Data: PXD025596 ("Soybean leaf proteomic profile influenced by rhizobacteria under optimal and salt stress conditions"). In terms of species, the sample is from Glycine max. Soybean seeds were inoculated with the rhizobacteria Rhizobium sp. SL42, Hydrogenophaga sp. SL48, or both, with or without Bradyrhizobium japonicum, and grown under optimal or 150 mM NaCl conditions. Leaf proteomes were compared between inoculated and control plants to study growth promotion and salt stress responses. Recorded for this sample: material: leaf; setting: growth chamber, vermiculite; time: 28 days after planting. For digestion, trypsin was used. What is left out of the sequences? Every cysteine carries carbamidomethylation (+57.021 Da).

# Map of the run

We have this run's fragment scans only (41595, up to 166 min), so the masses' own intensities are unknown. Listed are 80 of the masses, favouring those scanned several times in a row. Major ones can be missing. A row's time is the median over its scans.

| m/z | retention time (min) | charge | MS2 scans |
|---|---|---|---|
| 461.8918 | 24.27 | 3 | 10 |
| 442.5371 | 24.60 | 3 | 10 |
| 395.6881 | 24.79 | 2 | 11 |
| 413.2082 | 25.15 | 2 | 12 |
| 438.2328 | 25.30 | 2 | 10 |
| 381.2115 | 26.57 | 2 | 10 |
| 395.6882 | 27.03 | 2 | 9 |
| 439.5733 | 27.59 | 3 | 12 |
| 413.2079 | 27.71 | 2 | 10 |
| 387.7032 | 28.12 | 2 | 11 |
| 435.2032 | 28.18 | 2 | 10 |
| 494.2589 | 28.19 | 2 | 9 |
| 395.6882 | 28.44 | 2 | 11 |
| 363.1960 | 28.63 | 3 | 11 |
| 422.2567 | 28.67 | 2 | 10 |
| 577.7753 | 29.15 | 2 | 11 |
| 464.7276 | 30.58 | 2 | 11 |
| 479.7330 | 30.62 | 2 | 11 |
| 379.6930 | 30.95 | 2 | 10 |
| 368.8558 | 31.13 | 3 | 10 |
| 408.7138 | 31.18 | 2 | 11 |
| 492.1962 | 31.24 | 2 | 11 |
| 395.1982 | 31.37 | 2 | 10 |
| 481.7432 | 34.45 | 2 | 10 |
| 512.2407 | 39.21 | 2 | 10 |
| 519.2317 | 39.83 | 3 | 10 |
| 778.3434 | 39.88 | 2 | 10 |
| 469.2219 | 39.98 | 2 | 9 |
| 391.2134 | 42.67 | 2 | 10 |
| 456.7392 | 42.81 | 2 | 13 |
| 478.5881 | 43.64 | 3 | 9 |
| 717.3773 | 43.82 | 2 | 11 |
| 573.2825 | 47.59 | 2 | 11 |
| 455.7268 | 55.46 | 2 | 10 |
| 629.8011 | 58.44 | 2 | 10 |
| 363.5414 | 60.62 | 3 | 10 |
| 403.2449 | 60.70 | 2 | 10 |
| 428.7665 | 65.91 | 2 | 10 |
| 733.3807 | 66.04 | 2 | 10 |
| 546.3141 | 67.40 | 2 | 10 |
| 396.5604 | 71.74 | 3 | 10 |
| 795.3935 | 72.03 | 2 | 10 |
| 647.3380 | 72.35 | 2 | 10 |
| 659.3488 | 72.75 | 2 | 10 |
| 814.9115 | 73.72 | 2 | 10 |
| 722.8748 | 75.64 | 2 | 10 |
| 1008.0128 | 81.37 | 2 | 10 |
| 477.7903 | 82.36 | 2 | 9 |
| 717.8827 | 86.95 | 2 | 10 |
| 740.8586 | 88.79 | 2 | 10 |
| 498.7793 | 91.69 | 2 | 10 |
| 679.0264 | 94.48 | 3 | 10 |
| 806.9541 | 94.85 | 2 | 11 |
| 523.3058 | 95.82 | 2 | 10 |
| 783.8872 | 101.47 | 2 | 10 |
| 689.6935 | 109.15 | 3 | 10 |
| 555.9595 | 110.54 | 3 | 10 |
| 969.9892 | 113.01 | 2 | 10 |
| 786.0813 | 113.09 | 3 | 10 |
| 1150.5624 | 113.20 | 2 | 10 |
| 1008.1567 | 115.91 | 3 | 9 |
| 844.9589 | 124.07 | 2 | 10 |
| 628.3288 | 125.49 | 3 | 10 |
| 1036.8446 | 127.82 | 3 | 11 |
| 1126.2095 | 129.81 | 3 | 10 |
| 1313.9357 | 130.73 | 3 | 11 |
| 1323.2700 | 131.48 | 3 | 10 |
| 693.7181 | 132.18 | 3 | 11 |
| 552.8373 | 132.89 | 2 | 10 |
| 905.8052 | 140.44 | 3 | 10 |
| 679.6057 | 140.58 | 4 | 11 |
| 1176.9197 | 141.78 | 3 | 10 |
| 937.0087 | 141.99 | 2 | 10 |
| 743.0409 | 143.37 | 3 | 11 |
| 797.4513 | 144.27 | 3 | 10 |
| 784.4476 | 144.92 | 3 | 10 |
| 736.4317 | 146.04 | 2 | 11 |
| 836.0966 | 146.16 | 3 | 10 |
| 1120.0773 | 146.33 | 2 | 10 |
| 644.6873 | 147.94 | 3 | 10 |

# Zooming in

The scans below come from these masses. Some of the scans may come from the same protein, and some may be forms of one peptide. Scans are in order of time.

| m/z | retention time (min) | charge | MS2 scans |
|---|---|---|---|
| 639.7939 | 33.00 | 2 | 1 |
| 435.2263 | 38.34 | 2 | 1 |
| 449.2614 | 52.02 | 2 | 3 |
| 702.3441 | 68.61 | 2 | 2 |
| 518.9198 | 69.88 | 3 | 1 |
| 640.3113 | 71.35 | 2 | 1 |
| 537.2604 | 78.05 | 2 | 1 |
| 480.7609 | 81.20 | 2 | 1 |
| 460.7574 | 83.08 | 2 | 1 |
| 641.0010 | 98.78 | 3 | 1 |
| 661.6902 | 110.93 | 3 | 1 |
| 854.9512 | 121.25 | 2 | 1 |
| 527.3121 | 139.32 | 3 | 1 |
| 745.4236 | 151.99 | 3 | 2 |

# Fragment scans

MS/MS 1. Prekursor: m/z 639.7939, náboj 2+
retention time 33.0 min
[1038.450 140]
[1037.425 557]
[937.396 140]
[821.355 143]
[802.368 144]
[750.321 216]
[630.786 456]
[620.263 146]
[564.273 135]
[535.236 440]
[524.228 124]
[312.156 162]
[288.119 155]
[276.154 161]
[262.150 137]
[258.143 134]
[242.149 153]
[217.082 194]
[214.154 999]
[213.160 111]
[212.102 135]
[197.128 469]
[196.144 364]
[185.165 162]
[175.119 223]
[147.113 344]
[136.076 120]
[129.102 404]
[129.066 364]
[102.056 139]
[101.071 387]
Best candidate: QISEASQSGDEK
Confidence: firm
Peak identities: 214.154 -> a2, 1037.425 -> y10, 630.786 -> p-H2O²⁺, 535.236 -> y5, 129.102 -> y1-H2O, 101.071 -> a1, 147.113 -> y1, 750.321 -> y7, 217.082 -> int. SE, 312.156 -> b3-NH3, 276.154 -> y2, 288.119 -> int. SEA, 242.149 -> b2, 821.355 -> y8, 102.056 -> immonium E, 258.143 -> y2-H2O

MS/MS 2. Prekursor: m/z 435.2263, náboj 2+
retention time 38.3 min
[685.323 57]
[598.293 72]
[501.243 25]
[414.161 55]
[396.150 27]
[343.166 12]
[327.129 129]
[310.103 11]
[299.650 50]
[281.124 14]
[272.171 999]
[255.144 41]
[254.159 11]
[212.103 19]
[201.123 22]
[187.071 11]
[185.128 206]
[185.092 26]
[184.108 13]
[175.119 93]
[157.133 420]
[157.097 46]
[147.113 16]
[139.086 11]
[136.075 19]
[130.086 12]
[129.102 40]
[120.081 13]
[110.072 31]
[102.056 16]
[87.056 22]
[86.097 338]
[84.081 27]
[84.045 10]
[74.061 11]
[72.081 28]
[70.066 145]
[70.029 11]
Best candidate: ALSPNDPR
Confidence: firm
Peak identities: 272.171 -> y2, 157.133 -> a2, 86.097 -> immonium L/I, 185.128 -> b2, 70.066 -> immonium P, 327.129 -> int. PND, 175.119 -> y1, 685.323 -> y6, 414.161 -> int. SPND, 299.650 -> y5²⁺, 157.097 -> int. SP-CO, 255.144 -> y2-NH3, 185.092 -> int. SP, 501.243 -> y4, 201.123 -> int. LS, 87.056 -> immonium N, 212.103 -> int. PN, 184.108 -> int. PN-CO, 343.166 -> y6²⁺, 254.159 -> y2-H2O

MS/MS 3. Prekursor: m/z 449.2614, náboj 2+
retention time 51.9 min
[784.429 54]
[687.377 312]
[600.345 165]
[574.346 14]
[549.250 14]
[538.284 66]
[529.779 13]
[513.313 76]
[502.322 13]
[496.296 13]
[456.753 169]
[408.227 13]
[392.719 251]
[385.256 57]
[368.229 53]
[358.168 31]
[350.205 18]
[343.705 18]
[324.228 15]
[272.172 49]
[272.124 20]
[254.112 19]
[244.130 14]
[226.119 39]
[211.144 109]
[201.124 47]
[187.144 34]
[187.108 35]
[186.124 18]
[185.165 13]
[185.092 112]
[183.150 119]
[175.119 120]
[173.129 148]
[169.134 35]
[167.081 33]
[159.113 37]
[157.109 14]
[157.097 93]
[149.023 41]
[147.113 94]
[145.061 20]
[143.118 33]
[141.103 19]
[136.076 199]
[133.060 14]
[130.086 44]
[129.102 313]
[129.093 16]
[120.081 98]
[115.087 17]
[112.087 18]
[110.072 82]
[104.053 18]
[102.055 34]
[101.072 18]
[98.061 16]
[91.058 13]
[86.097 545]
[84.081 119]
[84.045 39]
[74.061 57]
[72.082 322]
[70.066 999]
Best candidate: LPSSGAPLR
Confidence: firm
Peak identities: 70.066 -> immonium P, 86.097 -> immonium L/I, 687.377 -> y7, 392.719 -> y8²⁺, 600.345 -> y6, 175.119 -> y1, 183.150 -> a2, 185.092 -> int. PS, 211.144 -> b2, 157.097 -> int. PS-CO, 513.313 -> y5, 385.256 -> y3, 784.429 -> y8, 368.229 -> y3-NH3, 226.119 -> int. GAP, 167.081 -> int. PS-H2O, 145.061 -> int. SG, 272.124 -> int. PSS, 254.112 -> int. PSS-H2O, 112.087 -> immonium R-NH3, 157.109 -> y1-H2O

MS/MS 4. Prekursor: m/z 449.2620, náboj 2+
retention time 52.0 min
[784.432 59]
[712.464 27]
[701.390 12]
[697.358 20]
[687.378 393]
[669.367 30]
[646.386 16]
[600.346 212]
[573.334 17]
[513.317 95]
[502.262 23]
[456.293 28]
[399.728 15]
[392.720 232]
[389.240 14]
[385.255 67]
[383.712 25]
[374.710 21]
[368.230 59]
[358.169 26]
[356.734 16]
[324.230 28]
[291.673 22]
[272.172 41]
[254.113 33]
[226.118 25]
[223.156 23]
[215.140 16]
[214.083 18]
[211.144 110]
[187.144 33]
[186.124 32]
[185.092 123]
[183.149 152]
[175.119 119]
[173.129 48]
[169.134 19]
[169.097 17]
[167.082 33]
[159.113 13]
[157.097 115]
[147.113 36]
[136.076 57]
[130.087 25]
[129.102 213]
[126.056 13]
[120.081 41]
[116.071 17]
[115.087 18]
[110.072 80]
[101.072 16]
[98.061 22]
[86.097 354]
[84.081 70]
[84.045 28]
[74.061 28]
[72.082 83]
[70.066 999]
Same precursor as scan 3 and at about the same time. The peaks in common include that scan's b2, y1, y3, y5, y6, y7, y8 and y8²⁺.
Best candidate: LPSSGAPLR
Confidence: firm
Peak identities: 70.066 -> immonium P, 687.378 -> y7, 86.097 -> immonium L/I, 392.720 -> y8²⁺, 600.346 -> y6, 183.149 -> a2, 185.092 -> int. PS, 175.119 -> y1, 157.097 -> int. PS-CO, 211.144 -> b2, 513.317 -> y5, 385.255 -> y3, 368.230 -> y3-NH3, 784.432 -> y8, 167.082 -> int. PS-H2O, 669.367 -> y7-H2O, 456.293 -> y4, 226.118 -> int. GAP, 383.712 -> y8-H2O²⁺, 291.673 -> y6-H2O²⁺, 169.097 -> int. AP

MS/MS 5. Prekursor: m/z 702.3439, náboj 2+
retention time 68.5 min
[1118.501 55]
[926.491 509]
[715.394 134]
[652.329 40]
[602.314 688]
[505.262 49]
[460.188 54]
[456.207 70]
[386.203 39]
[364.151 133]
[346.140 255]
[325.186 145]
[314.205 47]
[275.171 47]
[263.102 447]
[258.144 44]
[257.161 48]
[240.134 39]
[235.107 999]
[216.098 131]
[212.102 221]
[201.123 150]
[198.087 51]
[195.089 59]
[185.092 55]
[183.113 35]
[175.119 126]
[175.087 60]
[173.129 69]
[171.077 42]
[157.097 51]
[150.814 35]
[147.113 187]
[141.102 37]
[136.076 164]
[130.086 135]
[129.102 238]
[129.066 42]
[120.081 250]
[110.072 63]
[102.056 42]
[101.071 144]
Best candidate: DFTNPNLPTEQK
Confidence: firm
Peak identities: 235.107 -> a2, 602.314 -> y5, 926.491 -> y8, 263.102 -> b2, 346.140 -> b3-H2O, 120.081 -> immonium F, 129.102 -> y1-H2O, 212.102 -> int. NP, 147.113 -> y1, 325.186 -> int. PNL, 101.071 -> immonium Q, 130.086 -> y1-NH3, 715.394 -> y6, 364.151 -> b3, 216.098 -> int. TN, 456.207 -> int. PTEQ, 460.188 -> b4-H2O, 198.087 -> int. TN-H2O, 505.262 -> y4, 257.161 -> y2-H2O, 275.171 -> y2, 258.144 -> y2-NH3, 102.056 -> immonium E, 652.329 -> int. PNLPTE, 386.203 -> y3-H2O

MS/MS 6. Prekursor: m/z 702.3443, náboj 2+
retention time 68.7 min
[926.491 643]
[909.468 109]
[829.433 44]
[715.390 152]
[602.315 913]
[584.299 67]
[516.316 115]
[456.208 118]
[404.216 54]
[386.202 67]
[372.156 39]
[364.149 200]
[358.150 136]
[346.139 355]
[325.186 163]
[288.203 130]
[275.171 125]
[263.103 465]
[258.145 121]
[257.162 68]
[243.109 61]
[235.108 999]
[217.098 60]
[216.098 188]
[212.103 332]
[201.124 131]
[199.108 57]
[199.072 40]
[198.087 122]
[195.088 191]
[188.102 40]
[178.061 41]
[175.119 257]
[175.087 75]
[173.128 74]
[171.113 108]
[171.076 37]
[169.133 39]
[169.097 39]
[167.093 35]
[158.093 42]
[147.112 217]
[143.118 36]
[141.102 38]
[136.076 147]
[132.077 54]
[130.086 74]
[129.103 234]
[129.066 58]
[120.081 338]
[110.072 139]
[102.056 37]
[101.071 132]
Same precursor as scan 5 and at about the same time. Shared peaks include scan 5's b2, b3, y1, y2, y5, y6 and y8.
Best candidate: DFTNPNLPTEQK
Confidence: firm
Peak identities: 235.108 -> a2, 602.315 -> y5, 926.491 -> y8, 263.103 -> b2, 346.139 -> b3-H2O, 120.081 -> immonium F, 212.103 -> int. NP, 129.103 -> y1-H2O, 147.112 -> y1, 364.149 -> b3, 216.098 -> int. TN, 325.186 -> int. PNL, 715.390 -> y6, 101.071 -> immonium Q, 275.171 -> y2, 198.087 -> int. TN-H2O, 258.145 -> y2-NH3, 456.208 -> int. PTEQ, 909.468 -> y8-NH3, 171.113 -> int. PT-CO, 130.086 -> y1-NH3, 257.162 -> y2-H2O, 584.299 -> y5-H2O, 386.202 -> y3-H2O, 199.108 -> int. PT, 404.216 -> y3, 829.433 -> y7, 188.102 -> int. TN-CO, 102.056 -> immonium E

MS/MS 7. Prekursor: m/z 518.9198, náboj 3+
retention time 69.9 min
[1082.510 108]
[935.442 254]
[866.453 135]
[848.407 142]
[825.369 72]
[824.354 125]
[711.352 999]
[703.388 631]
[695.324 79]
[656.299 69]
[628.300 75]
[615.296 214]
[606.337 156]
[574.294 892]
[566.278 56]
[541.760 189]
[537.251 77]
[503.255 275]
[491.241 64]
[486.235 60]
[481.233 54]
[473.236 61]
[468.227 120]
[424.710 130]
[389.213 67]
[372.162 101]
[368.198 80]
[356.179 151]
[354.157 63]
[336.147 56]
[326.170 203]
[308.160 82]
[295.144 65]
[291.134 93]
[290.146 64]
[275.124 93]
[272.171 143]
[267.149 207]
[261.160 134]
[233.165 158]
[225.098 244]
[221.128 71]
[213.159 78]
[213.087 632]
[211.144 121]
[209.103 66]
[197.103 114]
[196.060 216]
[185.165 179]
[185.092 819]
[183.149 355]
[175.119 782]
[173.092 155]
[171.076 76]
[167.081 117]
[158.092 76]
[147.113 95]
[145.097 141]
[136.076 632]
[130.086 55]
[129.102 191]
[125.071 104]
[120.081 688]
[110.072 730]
Best candidate: DPIFFSHHANVDR
Confidence: firm
Peak identities: 711.352 -> y6, 574.294 -> y5, 185.092 -> a2, 175.119 -> y1, 110.072 -> immonium H, 120.081 -> immonium F, 213.087 -> b2, 183.149 -> int. PI-CO, 503.255 -> y4, 935.442 -> y8, 225.098 -> int. SH, 615.296 -> y10²⁺, 267.149 -> int. FF-CO, 326.170 -> b3, 541.760 -> y9²⁺, 233.165 -> int. IF-CO, 356.179 -> y6²⁺, 848.407 -> y7, 261.160 -> int. IF, 424.710 -> y7²⁺, 211.144 -> int. PI, 468.227 -> y8²⁺, 197.103 -> int. SH-CO, 1082.510 -> y9, 275.124 -> int. HH, 308.160 -> b3-H2O, 158.092 -> y1-NH3, 389.213 -> y3, 209.103 -> int. HA, 295.144 -> int. FF, 290.146 -> y2, 473.236 -> b4, 486.235 -> y4-NH3

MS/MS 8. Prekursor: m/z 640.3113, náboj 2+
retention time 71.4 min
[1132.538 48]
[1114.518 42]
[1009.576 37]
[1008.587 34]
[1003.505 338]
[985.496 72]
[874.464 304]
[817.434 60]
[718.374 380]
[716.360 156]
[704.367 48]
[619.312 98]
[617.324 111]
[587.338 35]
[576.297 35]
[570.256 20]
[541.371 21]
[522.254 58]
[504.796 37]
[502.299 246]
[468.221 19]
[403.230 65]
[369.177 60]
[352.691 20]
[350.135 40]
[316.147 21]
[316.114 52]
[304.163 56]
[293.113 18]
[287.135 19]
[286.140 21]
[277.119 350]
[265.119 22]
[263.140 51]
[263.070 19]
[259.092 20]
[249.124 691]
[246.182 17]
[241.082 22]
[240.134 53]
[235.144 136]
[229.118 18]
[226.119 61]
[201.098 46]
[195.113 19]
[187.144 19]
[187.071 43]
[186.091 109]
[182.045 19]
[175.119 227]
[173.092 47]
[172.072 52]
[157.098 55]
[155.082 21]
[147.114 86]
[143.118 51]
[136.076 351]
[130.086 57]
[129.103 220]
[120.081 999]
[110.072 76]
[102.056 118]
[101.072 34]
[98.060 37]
Best candidate: FEEGVTDVVER
Confidence: firm
Peak identities: 120.081 -> immonium F, 249.124 -> a2, 718.374 -> y6, 277.119 -> b2, 1003.505 -> y9, 874.464 -> y8, 502.299 -> y4, 175.119 -> y1, 129.103 -> int. GV-CO, 102.056 -> immonium E, 617.324 -> y5, 985.496 -> y9-H2O, 403.230 -> y3, 304.163 -> y2, 157.098 -> int. GV, 316.114 -> int. EEG, 187.071 -> int. EG, 241.082 -> int. EE-H2O, 286.140 -> int. EGV, 259.092 -> int. EE, 287.135 -> y2-NH3, 229.118 -> int. VE

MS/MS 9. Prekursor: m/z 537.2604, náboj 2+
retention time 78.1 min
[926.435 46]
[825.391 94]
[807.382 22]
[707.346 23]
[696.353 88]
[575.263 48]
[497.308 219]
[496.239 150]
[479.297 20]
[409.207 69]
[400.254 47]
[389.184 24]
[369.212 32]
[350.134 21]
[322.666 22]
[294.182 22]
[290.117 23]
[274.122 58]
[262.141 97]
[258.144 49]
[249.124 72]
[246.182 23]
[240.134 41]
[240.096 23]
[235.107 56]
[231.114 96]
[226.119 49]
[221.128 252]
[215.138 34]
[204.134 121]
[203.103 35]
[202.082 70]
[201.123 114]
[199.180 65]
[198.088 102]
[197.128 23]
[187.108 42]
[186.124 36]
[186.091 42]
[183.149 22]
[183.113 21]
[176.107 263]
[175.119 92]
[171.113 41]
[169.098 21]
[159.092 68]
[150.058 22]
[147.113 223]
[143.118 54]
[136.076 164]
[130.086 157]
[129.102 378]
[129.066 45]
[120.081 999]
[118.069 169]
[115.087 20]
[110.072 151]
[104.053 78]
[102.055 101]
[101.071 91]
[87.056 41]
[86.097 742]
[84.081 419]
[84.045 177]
Best candidate: FTESISFDK
Confidence: firm
Peak identities: 120.081 -> immonium F, 86.097 -> immonium L/I, 84.081 -> immonium K-NH3, 129.102 -> y1-H2O, 221.128 -> a2, 147.113 -> y1, 84.045 -> immonium E-H2O, 130.086 -> y1-NH3, 496.239 -> y4, 201.123 -> int. SI, 102.055 -> immonium E, 262.141 -> y2, 231.114 -> b2-H2O, 825.391 -> y7, 696.353 -> y6, 249.124 -> b2, 409.207 -> y3, 235.107 -> int. SF, 926.435 -> y8, 807.382 -> y7-H2O, 350.134 -> int. SFD, 183.113 -> int. SI-H2O

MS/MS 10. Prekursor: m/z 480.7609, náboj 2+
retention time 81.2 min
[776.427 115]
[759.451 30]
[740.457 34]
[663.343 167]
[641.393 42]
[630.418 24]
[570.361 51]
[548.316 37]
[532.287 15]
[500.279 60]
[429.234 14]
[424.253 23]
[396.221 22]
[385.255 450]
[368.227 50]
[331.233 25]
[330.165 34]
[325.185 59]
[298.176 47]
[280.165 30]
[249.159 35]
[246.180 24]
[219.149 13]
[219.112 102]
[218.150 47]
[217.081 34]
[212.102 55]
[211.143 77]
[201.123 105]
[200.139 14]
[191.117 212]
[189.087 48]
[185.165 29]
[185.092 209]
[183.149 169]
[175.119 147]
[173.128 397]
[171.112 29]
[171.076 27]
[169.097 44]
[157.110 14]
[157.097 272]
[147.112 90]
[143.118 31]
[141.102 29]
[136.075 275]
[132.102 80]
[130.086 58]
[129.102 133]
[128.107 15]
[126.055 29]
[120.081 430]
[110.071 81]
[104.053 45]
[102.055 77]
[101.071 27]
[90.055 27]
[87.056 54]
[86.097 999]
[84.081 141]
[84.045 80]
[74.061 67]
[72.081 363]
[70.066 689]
Best candidate: SPLYDPLR
Confidence: firm
Peak identities: 86.097 -> immonium L/I, 70.066 -> immonium P, 385.255 -> y3, 136.075 -> immonium Y, 157.097 -> a2, 185.092 -> b2, 183.149 -> int. PL-CO, 663.343 -> y5, 175.119 -> y1, 776.427 -> y6, 211.143 -> int. PL, 500.279 -> y4, 368.227 -> y3-NH3, 298.176 -> b3, 280.165 -> b3-H2O, 157.110 -> y1-H2O

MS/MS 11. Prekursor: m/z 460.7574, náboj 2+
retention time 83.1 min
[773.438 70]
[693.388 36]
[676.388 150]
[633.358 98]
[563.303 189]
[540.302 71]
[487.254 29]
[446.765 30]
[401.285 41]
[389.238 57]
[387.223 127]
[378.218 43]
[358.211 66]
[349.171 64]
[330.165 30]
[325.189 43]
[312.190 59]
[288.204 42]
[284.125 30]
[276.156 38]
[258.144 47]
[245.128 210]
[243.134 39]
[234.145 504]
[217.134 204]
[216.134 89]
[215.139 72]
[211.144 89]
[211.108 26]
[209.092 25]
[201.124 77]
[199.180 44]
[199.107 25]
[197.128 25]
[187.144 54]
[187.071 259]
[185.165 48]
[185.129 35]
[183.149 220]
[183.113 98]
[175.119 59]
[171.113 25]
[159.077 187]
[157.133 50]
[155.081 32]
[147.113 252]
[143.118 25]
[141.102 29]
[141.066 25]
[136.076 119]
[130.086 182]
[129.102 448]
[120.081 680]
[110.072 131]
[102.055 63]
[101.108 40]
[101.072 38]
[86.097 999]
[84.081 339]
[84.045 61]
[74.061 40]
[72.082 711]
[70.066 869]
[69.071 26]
Best candidate: FPLTLDSK
Confidence: firm
Peak identities: 86.097 -> immonium L/I, 70.066 -> immonium P, 120.081 -> immonium F, 234.145 -> y2, 129.102 -> y1-H2O, 84.081 -> immonium K-NH3, 147.113 -> y1, 183.149 -> int. PL-CO, 245.128 -> b2, 217.134 -> a2, 563.303 -> y5, 130.086 -> y1-NH3, 676.388 -> y6, 387.223 -> y7²⁺, 216.134 -> y2-H2O, 211.144 -> int. PL, 215.139 -> int. LT, 540.302 -> int. PLTLD, 773.438 -> y7, 358.211 -> b3, 349.171 -> y3, 312.190 -> int. PLT, 187.144 -> int. LT-CO, 378.218 -> y7-H2O²⁺, 74.061 -> immonium T, 101.108 -> immonium K, 330.165 -> int. TLD, 197.128 -> int. LT-H2O

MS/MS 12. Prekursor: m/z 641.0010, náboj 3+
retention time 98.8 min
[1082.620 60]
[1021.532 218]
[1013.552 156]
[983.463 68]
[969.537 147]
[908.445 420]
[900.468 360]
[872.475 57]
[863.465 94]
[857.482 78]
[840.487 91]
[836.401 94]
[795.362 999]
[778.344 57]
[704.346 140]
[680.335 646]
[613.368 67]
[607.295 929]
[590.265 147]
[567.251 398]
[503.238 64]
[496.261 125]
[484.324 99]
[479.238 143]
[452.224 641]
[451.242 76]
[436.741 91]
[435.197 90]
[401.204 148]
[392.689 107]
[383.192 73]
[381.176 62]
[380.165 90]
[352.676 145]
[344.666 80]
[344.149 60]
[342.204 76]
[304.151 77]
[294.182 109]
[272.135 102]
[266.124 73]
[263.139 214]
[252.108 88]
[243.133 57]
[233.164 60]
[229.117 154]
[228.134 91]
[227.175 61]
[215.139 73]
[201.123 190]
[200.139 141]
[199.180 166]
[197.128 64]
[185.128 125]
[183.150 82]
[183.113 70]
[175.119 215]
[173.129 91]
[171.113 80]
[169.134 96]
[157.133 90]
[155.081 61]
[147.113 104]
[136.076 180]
Best candidate: NLNHQPPVLIDLDYNR
Confidence: firm
Peak identities: 795.362 -> y6, 607.295 -> b5, 680.335 -> y5, 452.224 -> y3, 908.445 -> y7, 567.251 -> y4, 900.468 -> b8, 1021.532 -> y8, 175.119 -> y1, 201.123 -> int. ID-CO, 136.076 -> immonium Y, 199.180 -> int. LI-CO, 1013.552 -> b9, 229.117 -> int. ID, 401.204 -> b7²⁺, 590.265 -> b5-NH3, 352.676 -> b6²⁺, 479.238 -> b4, 200.139 -> a2, 704.346 -> b6, 294.182 -> int. PPV, 392.689 -> b7-NH3²⁺, 272.135 -> y2-NH3, 169.134 -> int. PV-CO, 228.134 -> b2, 380.165 -> int. NHQ, 435.197 -> y3-NH3, 252.108 -> int. NH, 304.151 -> b5²⁺, 451.242 -> a4, 342.204 -> int. LID, 266.124 -> int. HQ, 197.128 -> int. PV, 227.175 -> int. LI, 872.475 -> a8

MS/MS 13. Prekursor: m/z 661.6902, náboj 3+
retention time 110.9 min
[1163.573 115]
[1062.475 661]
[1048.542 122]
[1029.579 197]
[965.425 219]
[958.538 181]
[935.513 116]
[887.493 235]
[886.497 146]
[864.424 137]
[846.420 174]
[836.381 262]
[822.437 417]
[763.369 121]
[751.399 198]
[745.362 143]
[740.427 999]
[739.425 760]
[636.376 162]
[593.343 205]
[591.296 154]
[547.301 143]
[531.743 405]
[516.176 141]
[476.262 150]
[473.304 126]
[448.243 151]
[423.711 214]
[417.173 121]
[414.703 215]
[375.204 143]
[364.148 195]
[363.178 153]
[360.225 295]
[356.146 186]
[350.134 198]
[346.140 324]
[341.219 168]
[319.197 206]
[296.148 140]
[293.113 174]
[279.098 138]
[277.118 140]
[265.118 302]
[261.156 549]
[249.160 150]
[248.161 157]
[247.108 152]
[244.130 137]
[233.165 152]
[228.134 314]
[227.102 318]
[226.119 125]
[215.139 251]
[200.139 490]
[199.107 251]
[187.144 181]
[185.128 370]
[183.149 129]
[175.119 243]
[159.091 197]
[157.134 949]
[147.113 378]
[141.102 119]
Best candidate: ALPAGHLDATTLADYLVNK
Confidence: firm
Peak identities: 157.134 -> a2, 261.156 -> y2, 822.437 -> y7, 147.113 -> y1, 185.128 -> b2, 360.225 -> y3, 350.134 -> int. ADY, 751.399 -> y6, 636.376 -> y5, 363.178 -> int. PAGH, 476.262 -> int. PAGHL, 547.301 -> b6, 244.130 -> y2-NH3, 473.304 -> y4, 226.119 -> int. PAG, 1048.542 -> b11, 935.513 -> y8

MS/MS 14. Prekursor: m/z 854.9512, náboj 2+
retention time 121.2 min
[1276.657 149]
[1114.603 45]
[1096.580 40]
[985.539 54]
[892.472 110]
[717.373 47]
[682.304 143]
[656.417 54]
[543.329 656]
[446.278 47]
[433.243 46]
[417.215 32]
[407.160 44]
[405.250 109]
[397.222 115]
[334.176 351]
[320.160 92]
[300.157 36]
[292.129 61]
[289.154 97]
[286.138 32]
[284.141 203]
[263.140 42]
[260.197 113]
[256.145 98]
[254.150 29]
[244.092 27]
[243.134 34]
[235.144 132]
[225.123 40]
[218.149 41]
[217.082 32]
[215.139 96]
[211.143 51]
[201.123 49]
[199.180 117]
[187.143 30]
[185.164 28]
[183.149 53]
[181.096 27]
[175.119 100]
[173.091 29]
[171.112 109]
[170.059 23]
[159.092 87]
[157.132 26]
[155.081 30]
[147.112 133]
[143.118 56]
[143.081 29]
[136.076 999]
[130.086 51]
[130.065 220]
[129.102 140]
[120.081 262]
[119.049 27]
Best candidate: LGYVYQDVDIPWLK
Confidence: firm
Peak identities: 136.076 -> immonium Y, 543.329 -> y4, 334.176 -> b3, 284.141 -> int. PW, 1276.657 -> y10, 129.102 -> y1-H2O, 147.112 -> y1, 235.144 -> int. YV-CO, 397.222 -> int. IPW, 260.197 -> y2, 171.112 -> b2, 405.250 -> a4, 256.145 -> int. PW-CO, 320.160 -> int. GYV, 159.092 -> immonium W, 292.129 -> int. YQ, 143.118 -> a2, 985.539 -> y8, 656.417 -> y5, 183.149 -> int. IP-CO, 211.143 -> int. IP, 130.086 -> y1-NH3, 446.278 -> y3, 433.243 -> b4, 263.140 -> int. YV, 1096.580 -> y9-NH3, 244.092 -> int. QD

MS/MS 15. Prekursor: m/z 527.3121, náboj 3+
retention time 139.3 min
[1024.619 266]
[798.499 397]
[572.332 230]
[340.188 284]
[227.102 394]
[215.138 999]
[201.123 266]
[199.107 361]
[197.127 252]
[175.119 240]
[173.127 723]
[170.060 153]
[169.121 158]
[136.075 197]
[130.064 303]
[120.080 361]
Best candidate: ELSLLPELLFHLR
Confidence: fair
Peak identities: 215.138 -> a2, 798.499 -> y6, 120.080 -> immonium F, 340.188 -> int. LPE, 175.119 -> y1, 572.332 -> y4

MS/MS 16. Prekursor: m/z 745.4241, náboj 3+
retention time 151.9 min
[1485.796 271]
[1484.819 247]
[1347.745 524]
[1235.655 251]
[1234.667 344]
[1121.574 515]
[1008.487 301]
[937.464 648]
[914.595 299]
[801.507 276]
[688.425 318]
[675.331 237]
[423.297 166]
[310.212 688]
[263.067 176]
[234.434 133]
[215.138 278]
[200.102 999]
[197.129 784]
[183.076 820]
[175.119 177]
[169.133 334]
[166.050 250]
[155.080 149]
Best candidate: AQPVLLQHLLLAYVEEIER
Confidence: firm
Peak identities: 200.102 -> b2, 183.076 -> b2-NH3, 197.129 -> int. PV, 310.212 -> int. PVL, 937.464 -> y7, 1347.745 -> y11, 1121.574 -> y9, 1234.667 -> y10, 169.133 -> int. PV-CO, 1008.487 -> y8, 1484.819 -> y12, 675.331 -> y5, 175.119 -> y1, 423.297 -> int. PVLL

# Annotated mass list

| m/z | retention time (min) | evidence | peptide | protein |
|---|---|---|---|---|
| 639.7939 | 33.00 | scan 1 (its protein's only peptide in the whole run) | QISEASQSGDEK | Replication protein A C-terminal domain-containing protein (I1M9R5) (rests on one peptide) |
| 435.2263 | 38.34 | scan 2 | ALSPNDPR | Tyrosinase copper-binding domain-containing protein (A0A0R0GYN5) |
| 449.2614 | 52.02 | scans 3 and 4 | LPSSGAPLR | Tyrosinase copper-binding domain-containing protein (A0A0R0GYN5) |
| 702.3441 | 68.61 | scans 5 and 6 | DFTNPNLPTEQK | RRM domain-containing protein (A0A0R0G0X8) |
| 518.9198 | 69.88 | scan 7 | DPIFFSHHANVDR | Tyrosinase copper-binding domain-containing protein (A0A0R0GYN5) |
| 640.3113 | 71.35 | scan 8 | FEEGVTDVVER | argininosuccinate lyase (I1K9R1) |
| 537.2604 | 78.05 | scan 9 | FTESISFDK | argininosuccinate lyase (I1K9R1) |
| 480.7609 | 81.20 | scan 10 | SPLYDPLR | Tyrosinase copper-binding domain-containing protein (A0A0R0GYN5) |
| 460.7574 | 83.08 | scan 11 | FPLTLDSK | Tyrosinase copper-binding domain-containing protein (A0A0R0GYN5) |
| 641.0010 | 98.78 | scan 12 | NLNHQPPVLIDLDYNR | Tyrosinase copper-binding domain-containing protein (A0A0R0GYN5) |
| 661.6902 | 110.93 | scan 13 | ALPAGHLDATTLADYLVNK | argininosuccinate lyase (I1K9R1) |
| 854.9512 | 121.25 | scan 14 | LGYVYQDVDIPWLK | Tyrosinase copper-binding domain-containing protein (A0A0R0GYN5) |
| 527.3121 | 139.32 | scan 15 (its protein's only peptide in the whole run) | ELSLLPELLFHLR (uncertain) | Protein transport protein SEC23 (I1JQX2), if the peptide is right (rests on one peptide) |
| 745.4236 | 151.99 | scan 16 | AQPVLLQHLLLAYVEEIER | argininosuccinate lyase (I1K9R1) |

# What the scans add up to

- Scans 2, 3, 4, 7, 10, 11, 12 and 14: 7 peptides of Tyrosinase copper-binding domain-containing protein (GLYMA_13G183200, A0A0R0GYN5). These scans cover residues 128-136, 161-168, 252-275, 364-376, 425-438 and 474-481 of its 605 residues.
- Scans 8, 9, 13 and 16: 4 peptides of argininosuccinate lyase (LOC100780483, I1K9R1). These scans cover residues 66-85, 217-235 and 416-434 of its 516 residues.